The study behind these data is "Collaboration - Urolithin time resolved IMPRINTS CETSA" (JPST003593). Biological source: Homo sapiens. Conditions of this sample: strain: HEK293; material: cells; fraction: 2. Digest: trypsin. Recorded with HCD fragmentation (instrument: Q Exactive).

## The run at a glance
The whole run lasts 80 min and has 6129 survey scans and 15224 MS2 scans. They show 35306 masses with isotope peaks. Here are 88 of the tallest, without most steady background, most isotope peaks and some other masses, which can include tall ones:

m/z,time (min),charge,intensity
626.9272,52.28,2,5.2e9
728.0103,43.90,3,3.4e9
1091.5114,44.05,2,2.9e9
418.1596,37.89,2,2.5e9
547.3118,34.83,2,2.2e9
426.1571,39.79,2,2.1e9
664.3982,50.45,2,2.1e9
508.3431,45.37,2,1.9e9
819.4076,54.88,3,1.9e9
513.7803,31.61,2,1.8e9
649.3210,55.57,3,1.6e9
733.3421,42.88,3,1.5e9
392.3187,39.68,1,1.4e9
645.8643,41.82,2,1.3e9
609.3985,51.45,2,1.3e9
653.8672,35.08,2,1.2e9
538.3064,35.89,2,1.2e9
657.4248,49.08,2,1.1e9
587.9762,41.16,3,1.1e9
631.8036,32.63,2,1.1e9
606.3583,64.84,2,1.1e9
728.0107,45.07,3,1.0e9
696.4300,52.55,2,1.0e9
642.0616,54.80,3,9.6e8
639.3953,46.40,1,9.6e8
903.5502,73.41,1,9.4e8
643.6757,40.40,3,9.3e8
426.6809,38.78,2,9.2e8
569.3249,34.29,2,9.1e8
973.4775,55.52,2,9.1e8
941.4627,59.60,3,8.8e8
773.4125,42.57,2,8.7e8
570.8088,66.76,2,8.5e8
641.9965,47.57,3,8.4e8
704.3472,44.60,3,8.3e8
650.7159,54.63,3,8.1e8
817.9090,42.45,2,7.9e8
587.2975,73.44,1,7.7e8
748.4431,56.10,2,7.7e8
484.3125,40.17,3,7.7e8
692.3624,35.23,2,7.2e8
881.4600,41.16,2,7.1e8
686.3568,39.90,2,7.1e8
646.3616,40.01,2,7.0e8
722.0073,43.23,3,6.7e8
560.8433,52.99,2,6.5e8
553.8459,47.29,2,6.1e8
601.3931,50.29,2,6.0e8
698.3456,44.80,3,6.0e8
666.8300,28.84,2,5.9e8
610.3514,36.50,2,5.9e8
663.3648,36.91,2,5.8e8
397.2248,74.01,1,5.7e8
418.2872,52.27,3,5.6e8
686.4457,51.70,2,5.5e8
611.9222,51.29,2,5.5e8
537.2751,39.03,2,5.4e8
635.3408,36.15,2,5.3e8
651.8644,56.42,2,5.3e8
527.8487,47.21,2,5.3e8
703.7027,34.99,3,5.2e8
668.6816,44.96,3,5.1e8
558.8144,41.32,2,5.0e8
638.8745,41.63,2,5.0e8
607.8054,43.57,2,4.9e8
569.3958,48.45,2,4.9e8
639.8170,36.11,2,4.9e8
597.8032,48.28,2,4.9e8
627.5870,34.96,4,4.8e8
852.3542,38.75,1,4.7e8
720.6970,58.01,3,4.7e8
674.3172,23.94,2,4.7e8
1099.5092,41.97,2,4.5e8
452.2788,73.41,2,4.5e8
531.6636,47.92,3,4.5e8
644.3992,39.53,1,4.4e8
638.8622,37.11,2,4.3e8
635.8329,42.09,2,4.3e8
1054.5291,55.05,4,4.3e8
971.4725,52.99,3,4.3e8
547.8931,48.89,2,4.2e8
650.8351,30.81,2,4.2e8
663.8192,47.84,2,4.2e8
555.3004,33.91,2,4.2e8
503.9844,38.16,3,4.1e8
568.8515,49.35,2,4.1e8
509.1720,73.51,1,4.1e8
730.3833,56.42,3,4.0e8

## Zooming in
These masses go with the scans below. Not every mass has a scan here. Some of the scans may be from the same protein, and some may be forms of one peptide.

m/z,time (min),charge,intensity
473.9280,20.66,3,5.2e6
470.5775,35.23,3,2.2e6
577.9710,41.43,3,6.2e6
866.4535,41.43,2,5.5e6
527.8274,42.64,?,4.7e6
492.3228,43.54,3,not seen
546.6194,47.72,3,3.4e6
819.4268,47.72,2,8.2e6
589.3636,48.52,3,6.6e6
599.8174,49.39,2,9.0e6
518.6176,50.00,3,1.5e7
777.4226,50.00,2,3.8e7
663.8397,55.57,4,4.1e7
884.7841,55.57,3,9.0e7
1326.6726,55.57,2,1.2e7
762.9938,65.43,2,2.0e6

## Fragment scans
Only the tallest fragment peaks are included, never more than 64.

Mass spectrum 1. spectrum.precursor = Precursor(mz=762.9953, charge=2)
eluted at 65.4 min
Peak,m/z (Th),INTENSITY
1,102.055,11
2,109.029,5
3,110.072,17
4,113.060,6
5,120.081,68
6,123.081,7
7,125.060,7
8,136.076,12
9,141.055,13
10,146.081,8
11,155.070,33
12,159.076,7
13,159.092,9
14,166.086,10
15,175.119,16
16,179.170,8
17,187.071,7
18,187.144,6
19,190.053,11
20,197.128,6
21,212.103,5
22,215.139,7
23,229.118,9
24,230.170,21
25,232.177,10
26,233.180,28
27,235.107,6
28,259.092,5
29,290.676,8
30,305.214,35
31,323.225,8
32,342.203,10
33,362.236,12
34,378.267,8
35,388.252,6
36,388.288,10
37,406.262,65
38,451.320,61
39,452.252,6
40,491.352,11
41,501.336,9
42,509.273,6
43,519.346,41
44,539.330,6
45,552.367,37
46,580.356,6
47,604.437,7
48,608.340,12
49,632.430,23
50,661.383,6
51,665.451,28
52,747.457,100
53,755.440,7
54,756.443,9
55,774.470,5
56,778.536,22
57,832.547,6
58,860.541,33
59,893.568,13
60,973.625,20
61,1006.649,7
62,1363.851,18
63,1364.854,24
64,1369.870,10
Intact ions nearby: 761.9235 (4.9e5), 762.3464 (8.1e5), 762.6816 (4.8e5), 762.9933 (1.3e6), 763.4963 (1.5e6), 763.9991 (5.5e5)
Annotated peaks: y1 at 451.32, y2 at 552.37, y3 at 665.45, y4 at 778.54, y5 at 893.57, y6 at 1006.65, b1 at 406.26, b2 at 519.35, b3 at 632.43, b4 at 747.46, b5 at 860.54, b6 at 973.63, b2-H2O at 501.34, a1 at 378.27, a2 at 491.35, a3 at 604.44, a5 at 832.55, internal LT-CO at 187.14, internal LT-H2O at 197.13, internal LT at 215.14, internal ID at 229.12, internal IID at 342.20, whole tag at 305.21
Suggested sequence: [TMTpro]-TIIDILTK[TMTpro] (near certain)
Source protein: Annexin A1 (ANXA1, P04083)

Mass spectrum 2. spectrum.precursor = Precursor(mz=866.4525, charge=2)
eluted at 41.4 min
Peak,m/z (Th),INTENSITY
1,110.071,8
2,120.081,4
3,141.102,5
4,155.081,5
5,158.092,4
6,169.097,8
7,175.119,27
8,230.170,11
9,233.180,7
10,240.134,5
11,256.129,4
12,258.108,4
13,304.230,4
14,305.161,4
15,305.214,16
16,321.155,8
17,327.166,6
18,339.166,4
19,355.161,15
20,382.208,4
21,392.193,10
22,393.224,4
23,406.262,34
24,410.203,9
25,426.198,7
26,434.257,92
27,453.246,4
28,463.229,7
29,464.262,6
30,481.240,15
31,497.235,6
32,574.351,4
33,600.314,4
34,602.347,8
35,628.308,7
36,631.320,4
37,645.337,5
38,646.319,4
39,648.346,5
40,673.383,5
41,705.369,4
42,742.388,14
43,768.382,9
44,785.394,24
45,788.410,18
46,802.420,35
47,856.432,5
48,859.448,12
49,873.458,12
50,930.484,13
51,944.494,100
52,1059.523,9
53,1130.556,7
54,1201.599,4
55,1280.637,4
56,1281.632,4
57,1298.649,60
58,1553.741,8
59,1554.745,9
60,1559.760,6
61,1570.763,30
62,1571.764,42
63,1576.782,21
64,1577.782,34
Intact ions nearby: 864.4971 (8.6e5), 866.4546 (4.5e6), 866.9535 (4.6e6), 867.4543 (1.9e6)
Annotated peaks: y1 at 175.12, y3 at 393.22, y4 at 464.26, y6 at 648.35, y7 at 705.37, y8 at 802.42, y9 at 873.46, y10 at 944.49, y11 at 1059.52, y12 at 1130.56, y13 at 1201.60, y14 at 1298.65, b1 at 434.26, b3 at 602.35, b4 at 673.38, b5 at 788.41, b6 at 859.45, b7 at 930.48, y1-NH3 at 158.09, y2-NH3 at 305.16, y6-NH3 at 631.32, y8-NH3 at 785.39, y9-NH3 at 856.43, y14-H2O at 1280.64, y14-NH3 at 1281.63, a1 at 406.26, a3 at 574.35, internal PA-CO at 141.10, internal PG at 155.08, internal PA at 169.10, internal PAA at 240.13, internal PSA at 256.13, internal AAD at 258.11, internal PSAA at 327.17, internal PGPS at 339.17, internal PAAD at 355.16, internal PGPSA at 410.20, internal PAADA at 426.20, internal PGPSAA at 481.24, internal PAADAA at 497.24, imm F at 120.08, whole tag at 305.21
Suggested sequence: [TMTpro]-EPAADAAPGPSAAFR (near certain)
Source protein: General transcription factor 3C polypeptide 4 (GTF3C4, Q9UKN8)

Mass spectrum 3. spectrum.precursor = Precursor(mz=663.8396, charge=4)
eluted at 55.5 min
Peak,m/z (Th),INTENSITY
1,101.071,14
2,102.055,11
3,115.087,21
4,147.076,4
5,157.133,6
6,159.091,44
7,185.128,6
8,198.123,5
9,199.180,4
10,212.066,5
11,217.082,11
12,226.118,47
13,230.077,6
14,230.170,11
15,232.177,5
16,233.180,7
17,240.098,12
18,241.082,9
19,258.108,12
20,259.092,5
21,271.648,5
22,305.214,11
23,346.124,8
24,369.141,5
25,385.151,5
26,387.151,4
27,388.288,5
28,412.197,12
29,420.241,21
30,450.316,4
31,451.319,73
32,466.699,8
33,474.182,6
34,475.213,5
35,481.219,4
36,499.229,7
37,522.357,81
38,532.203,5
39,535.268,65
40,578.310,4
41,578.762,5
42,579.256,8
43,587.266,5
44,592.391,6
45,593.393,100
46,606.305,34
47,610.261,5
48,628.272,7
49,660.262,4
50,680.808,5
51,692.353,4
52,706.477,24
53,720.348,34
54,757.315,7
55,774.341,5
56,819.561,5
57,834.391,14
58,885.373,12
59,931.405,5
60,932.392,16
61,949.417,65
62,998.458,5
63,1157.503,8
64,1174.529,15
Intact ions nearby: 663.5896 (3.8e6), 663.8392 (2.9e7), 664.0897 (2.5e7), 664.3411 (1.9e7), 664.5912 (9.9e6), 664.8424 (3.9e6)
Annotated peaks: y1 at 451.32, y2 at 522.36, y3 at 593.39, y4 at 706.48, y5 at 819.56, b1 at 420.24, b2 at 535.27, b3 at 606.31, b4 at 720.35, b5 at 834.39, b6 at 949.42, b8 at 1174.53, b6-H2O at 931.41, b6-NH3 at 932.39, b8-NH3 at 1157.50, a3 at 578.31, a4 at 692.35, internal IA-CO at 157.13, internal IA at 185.13, internal PQ-CO at 198.12, internal SE at 217.08, internal PQ at 226.12, internal ND at 230.08, internal EQ-H2O at 240.10, internal EE-H2O at 241.08, internal EQ at 258.11, internal EE at 259.09, internal SEE at 346.12, internal EEQ-H2O at 369.14, internal EEQ at 387.15, internal PQW at 412.20, internal SEEQ at 474.18, internal PQWS at 499.23, internal WSEE at 532.20, internal PQWSE at 628.27, internal PQWSEE at 757.32, imm Q at 101.07, imm E at 102.06, imm W at 159.09, whole tag at 305.21
Suggested sequence: [TMTpro]-DDANNDPQWSEEQLIAAK[TMTpro] (near certain)
Source protein: Bifunctional phosphoribosylaminoimidazole carboxylase/phosphoribosylaminoimidazole succinocarboxamide synthetase (PAICS, P22234)

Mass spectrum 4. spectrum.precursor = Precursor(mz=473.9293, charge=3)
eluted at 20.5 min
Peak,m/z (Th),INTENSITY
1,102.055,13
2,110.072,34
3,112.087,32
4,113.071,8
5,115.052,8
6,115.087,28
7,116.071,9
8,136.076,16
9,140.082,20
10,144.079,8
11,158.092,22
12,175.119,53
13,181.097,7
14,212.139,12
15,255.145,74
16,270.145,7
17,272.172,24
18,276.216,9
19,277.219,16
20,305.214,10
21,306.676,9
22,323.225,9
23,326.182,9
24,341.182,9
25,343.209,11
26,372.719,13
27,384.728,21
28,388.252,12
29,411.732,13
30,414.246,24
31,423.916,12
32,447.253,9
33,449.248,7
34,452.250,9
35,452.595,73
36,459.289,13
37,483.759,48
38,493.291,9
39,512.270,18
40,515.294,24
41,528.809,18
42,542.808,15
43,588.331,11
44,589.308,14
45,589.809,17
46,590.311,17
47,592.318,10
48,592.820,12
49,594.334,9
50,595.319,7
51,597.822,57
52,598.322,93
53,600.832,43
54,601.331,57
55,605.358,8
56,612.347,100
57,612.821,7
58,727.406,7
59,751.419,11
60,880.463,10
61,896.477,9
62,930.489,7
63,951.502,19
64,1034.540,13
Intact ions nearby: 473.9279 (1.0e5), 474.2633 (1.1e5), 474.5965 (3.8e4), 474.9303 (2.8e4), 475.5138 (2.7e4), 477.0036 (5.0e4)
Annotated peaks: y1 at 175.12, y2 at 272.17, y3 at 343.21, y4 at 414.25, y5 at 515.29, y6 at 612.35, y6^2 at 306.68, y7^2 at 384.73, y8^2 at 449.25, b1 at 452.25, y1-NH3 at 158.09, y2-NH3 at 255.15, y3-NH3 at 326.18, y6-H2O at 594.33, y6-NH3 at 595.32, y7-NH3 at 751.42, y8-NH3 at 880.46, y9-NH3 at 951.50, b2-CH4SO at 459.29, b3-CH4SO at 588.33, parent-CH4SO^3 at 452.60, internal PTA at 270.15, internal PTAA at 341.18, imm E at 102.06, imm R-NH3 at 112.09, whole tag at 305.21
Suggested sequence: [TMTpro]-M[Oxidation]AERPTAAPR (near certain)
Source protein: Anillin (ANLN, Q9NQW6)

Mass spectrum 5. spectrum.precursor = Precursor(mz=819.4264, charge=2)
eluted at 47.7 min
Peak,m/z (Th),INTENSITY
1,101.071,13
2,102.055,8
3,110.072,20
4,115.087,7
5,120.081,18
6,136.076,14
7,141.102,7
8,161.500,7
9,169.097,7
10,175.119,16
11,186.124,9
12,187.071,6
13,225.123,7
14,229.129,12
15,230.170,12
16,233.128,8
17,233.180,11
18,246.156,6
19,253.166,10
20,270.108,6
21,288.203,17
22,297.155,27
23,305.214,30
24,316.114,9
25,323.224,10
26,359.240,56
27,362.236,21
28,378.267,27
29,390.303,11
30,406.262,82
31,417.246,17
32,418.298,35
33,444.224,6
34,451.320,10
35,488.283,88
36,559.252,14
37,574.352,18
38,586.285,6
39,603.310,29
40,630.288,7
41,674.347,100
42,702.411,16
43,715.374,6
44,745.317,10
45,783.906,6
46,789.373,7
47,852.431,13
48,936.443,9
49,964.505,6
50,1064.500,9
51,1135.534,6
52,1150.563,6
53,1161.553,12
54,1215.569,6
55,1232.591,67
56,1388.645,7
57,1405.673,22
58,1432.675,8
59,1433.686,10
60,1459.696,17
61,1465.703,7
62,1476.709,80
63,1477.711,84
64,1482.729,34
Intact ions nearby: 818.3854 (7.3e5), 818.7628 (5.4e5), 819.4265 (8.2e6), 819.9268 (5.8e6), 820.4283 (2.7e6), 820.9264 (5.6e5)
Annotated peaks: y2 at 246.16, y3 at 359.24, y4 at 488.28, y5 at 603.31, y6 at 674.35, y7 at 789.37, y8 at 936.44, y9 at 1064.50, y10 at 1135.53, y11 at 1232.59, b1 at 406.26, b3 at 574.35, b4 at 702.41, b6 at 964.51, b8 at 1150.56, y2-NH3 at 229.13, y5-NH3 at 586.29, y11-NH3 at 1215.57, a1 at 378.27, internal PA-CO at 141.10, internal PA at 169.10, internal DA at 187.07, internal PAQ at 297.16, internal ADE at 316.11, internal PAQF at 444.22, internal PAQFD at 559.25, internal PAQFDA at 630.29, imm Q at 101.07, imm E at 102.06, imm F at 120.08, whole tag at 305.21
Suggested sequence: [TMTpro]-TPAQFDADELRA (near certain)
Source protein: Annexin A1 (ANXA1, P04083)

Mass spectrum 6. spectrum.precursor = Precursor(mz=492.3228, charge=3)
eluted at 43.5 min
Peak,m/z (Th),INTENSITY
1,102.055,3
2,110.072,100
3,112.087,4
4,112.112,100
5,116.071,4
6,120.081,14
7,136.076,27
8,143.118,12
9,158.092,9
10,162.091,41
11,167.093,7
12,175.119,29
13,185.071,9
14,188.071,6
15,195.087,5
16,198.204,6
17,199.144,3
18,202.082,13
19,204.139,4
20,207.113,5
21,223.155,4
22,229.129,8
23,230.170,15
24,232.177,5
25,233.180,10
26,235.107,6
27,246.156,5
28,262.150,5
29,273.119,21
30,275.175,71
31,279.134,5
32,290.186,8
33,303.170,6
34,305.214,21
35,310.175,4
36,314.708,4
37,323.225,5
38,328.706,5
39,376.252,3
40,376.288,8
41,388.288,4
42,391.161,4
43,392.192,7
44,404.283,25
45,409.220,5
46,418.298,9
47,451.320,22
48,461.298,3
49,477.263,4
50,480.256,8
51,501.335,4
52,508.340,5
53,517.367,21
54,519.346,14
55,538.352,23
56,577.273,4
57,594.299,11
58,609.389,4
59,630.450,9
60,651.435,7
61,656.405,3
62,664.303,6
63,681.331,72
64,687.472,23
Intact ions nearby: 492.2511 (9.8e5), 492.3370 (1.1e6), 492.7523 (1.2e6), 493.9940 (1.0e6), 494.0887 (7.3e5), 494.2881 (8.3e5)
Annotated peaks: y1 at 451.32, y2 at 538.35, y3 at 651.44, b1 at 404.28, b2 at 517.37, b3 at 630.45, b4 at 687.47, a1 at 376.29, imm H at 110.07, whole tag at 305.21
Suggested sequence: [TMTpro]-VLIGHISK[TMTpro] (near certain)
Source protein: General transcription factor 3C polypeptide 4 (GTF3C4, Q9UKN8)

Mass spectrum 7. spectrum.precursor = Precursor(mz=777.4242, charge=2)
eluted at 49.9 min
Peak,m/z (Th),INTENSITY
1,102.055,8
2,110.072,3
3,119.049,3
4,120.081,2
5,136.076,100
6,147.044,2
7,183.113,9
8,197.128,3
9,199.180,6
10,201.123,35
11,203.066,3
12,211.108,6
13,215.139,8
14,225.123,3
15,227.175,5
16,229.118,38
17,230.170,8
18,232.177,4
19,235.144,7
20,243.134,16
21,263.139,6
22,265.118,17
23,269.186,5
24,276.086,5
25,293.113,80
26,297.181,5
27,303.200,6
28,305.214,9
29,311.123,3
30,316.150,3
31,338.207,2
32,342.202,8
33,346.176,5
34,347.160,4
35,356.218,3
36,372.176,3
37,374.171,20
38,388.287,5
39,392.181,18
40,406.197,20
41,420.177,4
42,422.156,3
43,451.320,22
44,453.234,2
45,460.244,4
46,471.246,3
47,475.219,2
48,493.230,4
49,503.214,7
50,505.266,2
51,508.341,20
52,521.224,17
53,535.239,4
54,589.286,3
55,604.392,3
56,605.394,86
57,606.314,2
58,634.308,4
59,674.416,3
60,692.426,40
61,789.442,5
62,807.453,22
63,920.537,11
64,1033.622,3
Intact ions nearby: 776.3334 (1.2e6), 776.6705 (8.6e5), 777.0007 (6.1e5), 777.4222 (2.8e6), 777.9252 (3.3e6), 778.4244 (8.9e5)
Annotated peaks: y1 at 451.32, y2 at 508.34, y3 at 605.39, y4 at 692.43, y5 at 807.45, y6 at 920.54, y7 at 1033.62, b2 at 229.12, b3 at 392.18, b4 at 521.22, b5 at 634.31, y4-H2O at 674.42, y5-H2O at 789.44, b2-H2O at 211.11, b3-H2O at 374.17, b4-H2O at 503.21, a1 at 102.06, a2 at 201.12, a4 at 493.23, a5 at 606.31, internal LL-CO at 199.18, internal DS at 203.07, internal EL-CO at 215.14, internal EL-H2O at 225.12, internal LL at 227.18, internal VY-CO at 235.14, internal EL at 243.13, internal VY at 263.14, internal YE-CO at 265.12, internal YE at 293.11, internal LDS at 316.15, internal ELL-H2O at 338.21, internal LLD at 342.20, internal ELL at 356.22, internal YEL at 406.20, internal ELLD at 471.25, internal VYEL at 505.27, imm Y at 136.08, whole tag at 305.21
Suggested sequence: EVYELLDSPGK[TMTpro] (near certain)
Source protein: Bifunctional phosphoribosylaminoimidazole carboxylase/phosphoribosylaminoimidazole succinocarboxamide synthetase (PAICS, P22234)

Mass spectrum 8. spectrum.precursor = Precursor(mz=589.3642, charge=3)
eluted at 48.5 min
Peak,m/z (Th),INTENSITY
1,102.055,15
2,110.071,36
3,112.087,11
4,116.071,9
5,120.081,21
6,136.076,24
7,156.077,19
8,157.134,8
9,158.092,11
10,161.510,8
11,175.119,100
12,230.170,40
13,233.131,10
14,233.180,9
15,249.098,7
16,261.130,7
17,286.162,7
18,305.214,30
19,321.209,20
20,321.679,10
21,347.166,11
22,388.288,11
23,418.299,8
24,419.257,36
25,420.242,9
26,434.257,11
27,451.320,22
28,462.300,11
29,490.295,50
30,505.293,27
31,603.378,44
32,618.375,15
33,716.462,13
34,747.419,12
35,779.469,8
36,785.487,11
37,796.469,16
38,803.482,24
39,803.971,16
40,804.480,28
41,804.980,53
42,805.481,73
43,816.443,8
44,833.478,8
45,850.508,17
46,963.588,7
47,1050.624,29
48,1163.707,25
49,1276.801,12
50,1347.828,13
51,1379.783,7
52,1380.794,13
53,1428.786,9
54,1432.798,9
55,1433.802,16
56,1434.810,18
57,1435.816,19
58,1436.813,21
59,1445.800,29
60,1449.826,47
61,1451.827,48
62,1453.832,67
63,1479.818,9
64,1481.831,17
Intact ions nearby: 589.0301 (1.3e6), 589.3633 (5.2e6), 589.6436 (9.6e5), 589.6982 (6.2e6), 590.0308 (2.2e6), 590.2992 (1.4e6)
Annotated peaks: y1 at 175.12, y3 at 347.17, y4 at 779.47, y5 at 850.51, y6 at 963.59, y7 at 1050.62, y8 at 1163.71, y9 at 1276.80, y10 at 1347.83, b1 at 419.26, b2 at 490.30, b3 at 603.38, b4 at 716.46, y1-NH3 at 158.09, y5-NH3 at 833.48, b5-H2O at 785.49, a2 at 462.30, imm R-NH3 at 112.09, whole tag at 305.21
Suggested sequence: [TMTpro]-NALLSLAK[TMTpro]GDR (near certain)
Source protein: Annexin A1 (ANXA1, P04083)

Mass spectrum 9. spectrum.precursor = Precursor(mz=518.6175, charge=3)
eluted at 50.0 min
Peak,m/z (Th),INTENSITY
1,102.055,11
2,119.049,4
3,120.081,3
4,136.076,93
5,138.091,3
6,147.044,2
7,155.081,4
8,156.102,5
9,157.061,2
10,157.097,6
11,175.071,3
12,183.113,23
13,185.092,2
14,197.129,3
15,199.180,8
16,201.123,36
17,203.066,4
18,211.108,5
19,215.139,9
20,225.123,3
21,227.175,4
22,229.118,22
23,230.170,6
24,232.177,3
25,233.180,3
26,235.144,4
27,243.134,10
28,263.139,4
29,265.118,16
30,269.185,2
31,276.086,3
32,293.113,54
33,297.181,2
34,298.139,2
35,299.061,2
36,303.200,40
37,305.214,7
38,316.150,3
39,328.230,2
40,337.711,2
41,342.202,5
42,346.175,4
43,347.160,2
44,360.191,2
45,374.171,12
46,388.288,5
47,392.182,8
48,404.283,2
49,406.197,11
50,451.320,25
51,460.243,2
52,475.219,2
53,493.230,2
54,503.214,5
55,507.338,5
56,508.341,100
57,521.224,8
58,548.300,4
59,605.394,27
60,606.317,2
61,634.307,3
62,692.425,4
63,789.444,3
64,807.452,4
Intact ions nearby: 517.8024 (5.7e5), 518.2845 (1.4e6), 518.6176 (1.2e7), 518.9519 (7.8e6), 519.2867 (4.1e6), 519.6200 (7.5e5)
Same neutral mass as scan 7, in a different charge state and at about the same time. Shared peaks include that scan's b3, b4, b5, y1, y2, y3, y4 and y5.
Annotated peaks: y1 at 451.32, y2 at 508.34, y3 at 605.39, y3^2 at 303.20, y4 at 692.43, y5 at 807.45, b2 at 229.12, b3 at 392.18, b4 at 521.22, b5 at 634.31, y4-H2O^2 at 337.71, y5-H2O at 789.44, b2-H2O at 211.11, b3-H2O at 374.17, b4-H2O at 503.21, a1 at 102.06, a2 at 201.12, a4 at 493.23, a5 at 606.32, internal PG at 155.08, internal SP-CO at 157.10, internal DS-CO at 175.07, internal SP at 185.09, internal LL-CO at 199.18, internal DS at 203.07, internal EL-CO at 215.14, internal EL-H2O at 225.12, internal LL at 227.18, internal VY-CO at 235.14, internal EL at 243.13, internal VY at 263.14, internal YE-CO at 265.12, internal YE at 293.11, internal LDS-H2O at 298.14, internal LDS at 316.15, internal LLD at 342.20, internal YEL at 406.20, imm Y at 136.08, whole tag at 305.21
Suggested sequence: EVYELLDSPGK[TMTpro] (near certain)
Source protein: Bifunctional phosphoribosylaminoimidazole carboxylase/phosphoribosylaminoimidazole succinocarboxamide synthetase (PAICS, P22234)

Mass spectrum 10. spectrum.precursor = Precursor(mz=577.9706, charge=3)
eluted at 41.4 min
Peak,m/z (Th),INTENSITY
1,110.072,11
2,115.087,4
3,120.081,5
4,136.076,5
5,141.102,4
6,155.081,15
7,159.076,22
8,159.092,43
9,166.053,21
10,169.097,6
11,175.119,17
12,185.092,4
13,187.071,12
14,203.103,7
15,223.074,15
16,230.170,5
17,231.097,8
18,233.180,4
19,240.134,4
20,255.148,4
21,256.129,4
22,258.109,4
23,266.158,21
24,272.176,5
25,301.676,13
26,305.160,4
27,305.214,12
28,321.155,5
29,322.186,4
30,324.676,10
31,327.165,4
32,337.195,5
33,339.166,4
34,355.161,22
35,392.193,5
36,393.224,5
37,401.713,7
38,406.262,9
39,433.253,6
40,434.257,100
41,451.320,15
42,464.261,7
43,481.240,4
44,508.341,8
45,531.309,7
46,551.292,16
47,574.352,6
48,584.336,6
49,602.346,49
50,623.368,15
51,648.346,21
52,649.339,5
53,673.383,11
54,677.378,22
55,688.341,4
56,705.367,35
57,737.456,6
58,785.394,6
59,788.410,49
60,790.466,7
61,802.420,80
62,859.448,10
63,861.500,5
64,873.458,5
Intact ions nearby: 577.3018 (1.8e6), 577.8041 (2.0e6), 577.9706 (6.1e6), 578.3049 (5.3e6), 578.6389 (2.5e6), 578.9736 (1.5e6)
The same neutral mass as scan 2, in a different charge state and at about the same time. Recurring here: that scan's b6, y1, y3, y4, y6, y7, y8 and y9.
Annotated peaks: y1 at 175.12, y2 at 322.19, y3 at 393.22, y4 at 464.26, y5 at 551.29, y6 at 648.35, y6^2 at 324.68, y7 at 705.37, y8 at 802.42, y8^2 at 401.71, y9 at 873.46, b1 at 434.26, b2 at 531.31, b3 at 602.35, b4 at 673.38, b5 at 788.41, b6 at 859.45, y2-NH3 at 305.16, y7-NH3 at 688.34, y8-NH3 at 785.39, b3-H2O at 584.34, a1 at 406.26, a3 at 574.35, internal PA-CO at 141.10, internal PG at 155.08, internal SA at 159.08, internal PA at 169.10, internal PS at 185.09, internal AD at 187.07, internal PAA at 240.13, internal PSA at 256.13, internal AAD at 258.11, internal PSAA at 327.17, internal PGPS at 339.17, internal PAAD at 355.16, internal PGPSAA at 481.24, imm F at 120.08, whole tag at 305.21
Suggested sequence: [TMTpro]-EPAADAAPGPSAAFR (near certain)
Source protein: General transcription factor 3C polypeptide 4 (GTF3C4, Q9UKN8)

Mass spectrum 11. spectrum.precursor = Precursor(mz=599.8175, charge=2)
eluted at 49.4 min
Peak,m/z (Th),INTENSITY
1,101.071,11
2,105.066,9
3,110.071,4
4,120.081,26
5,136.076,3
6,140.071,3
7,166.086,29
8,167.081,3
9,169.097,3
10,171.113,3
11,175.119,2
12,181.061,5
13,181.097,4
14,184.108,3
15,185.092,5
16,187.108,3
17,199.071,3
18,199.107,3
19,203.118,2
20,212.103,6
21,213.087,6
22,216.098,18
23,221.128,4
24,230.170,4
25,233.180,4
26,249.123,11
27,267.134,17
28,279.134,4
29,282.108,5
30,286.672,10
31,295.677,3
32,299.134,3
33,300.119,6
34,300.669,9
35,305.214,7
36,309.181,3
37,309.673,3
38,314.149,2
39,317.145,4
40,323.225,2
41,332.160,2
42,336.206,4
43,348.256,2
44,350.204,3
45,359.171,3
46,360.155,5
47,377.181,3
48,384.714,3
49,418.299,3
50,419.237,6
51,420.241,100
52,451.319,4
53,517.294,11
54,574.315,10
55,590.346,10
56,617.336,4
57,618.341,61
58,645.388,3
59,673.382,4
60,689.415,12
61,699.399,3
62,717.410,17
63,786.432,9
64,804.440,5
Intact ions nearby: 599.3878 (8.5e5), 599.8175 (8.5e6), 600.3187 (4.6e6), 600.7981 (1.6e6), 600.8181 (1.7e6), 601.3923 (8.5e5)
Annotated peaks: y1 at 166.09, y2 at 267.13, b1 at 420.24, b2 at 517.29, b3 at 618.34, b4 at 717.41, b5 at 804.44, y2-H2O at 249.12, y3-H2O at 377.18, b4-H2O at 699.40, b5-H2O at 786.43, a3 at 590.35, a4 at 689.42, internal VS-H2O at 169.10, internal PT-CO at 171.11, internal PT-H2O at 181.10, internal VS at 187.11, internal PT at 199.11, internal SQ at 216.10, internal SQT-H2O at 299.13, internal SQT at 317.15, imm Q at 101.07, imm F at 120.08, whole tag at 305.21
Suggested sequence: [TMTpro]-DPTVSQTF (near certain)
Source protein: General transcription factor 3C polypeptide 4 (GTF3C4, Q9UKN8)

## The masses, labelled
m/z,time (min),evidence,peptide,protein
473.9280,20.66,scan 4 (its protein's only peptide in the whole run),[TMTpro]-M[Oxidation]AERPTAAPR,ANLN (rests on one peptide)
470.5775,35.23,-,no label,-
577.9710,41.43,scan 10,[TMTpro]-EPAADAAPGPSAAFR,GTF3C4
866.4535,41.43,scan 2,[TMTpro]-EPAADAAPGPSAAFR,GTF3C4
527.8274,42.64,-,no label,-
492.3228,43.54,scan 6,[TMTpro]-VLIGHISK[TMTpro],GTF3C4
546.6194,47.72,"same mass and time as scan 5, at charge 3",[TMTpro]-TPAQFDADELRA,ANXA1
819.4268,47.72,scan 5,[TMTpro]-TPAQFDADELRA,ANXA1
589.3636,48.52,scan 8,[TMTpro]-NALLSLAK[TMTpro]GDR,ANXA1
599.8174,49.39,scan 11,[TMTpro]-DPTVSQTF,GTF3C4
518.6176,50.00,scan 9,EVYELLDSPGK[TMTpro],PAICS
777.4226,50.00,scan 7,EVYELLDSPGK[TMTpro],PAICS
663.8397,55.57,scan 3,[TMTpro]-DDANNDPQWSEEQLIAAK[TMTpro],PAICS
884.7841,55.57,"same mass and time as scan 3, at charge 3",[TMTpro]-DDANNDPQWSEEQLIAAK[TMTpro],PAICS
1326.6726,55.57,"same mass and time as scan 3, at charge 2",[TMTpro]-DDANNDPQWSEEQLIAAK[TMTpro],PAICS
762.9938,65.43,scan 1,[TMTpro]-TIIDILTK[TMTpro],ANXA1

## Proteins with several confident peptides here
- Scans 1, 5 and 8: 3 peptides of Annexin A1 (ANXA1, P04083). These scans cover residues 64-71, 114-125 and 178-188 of its 346 residues.
- Scans 2, 6, 10 and 11: 3 peptides of General transcription factor 3C polypeptide 4 (GTF3C4, Q9UKN8). These scans cover residues 34-48, 138-145 and 729-736 of its 822 residues.
- Scans 3, 7 and 9: 2 peptides of Bifunctional phosphoribosylaminoimidazole carboxylase/phosphoribosylaminoimidazole succinocarboxamide synthetase (PAICS, P22234). These scans cover residues 20-30 and 132-149 of its 425 residues.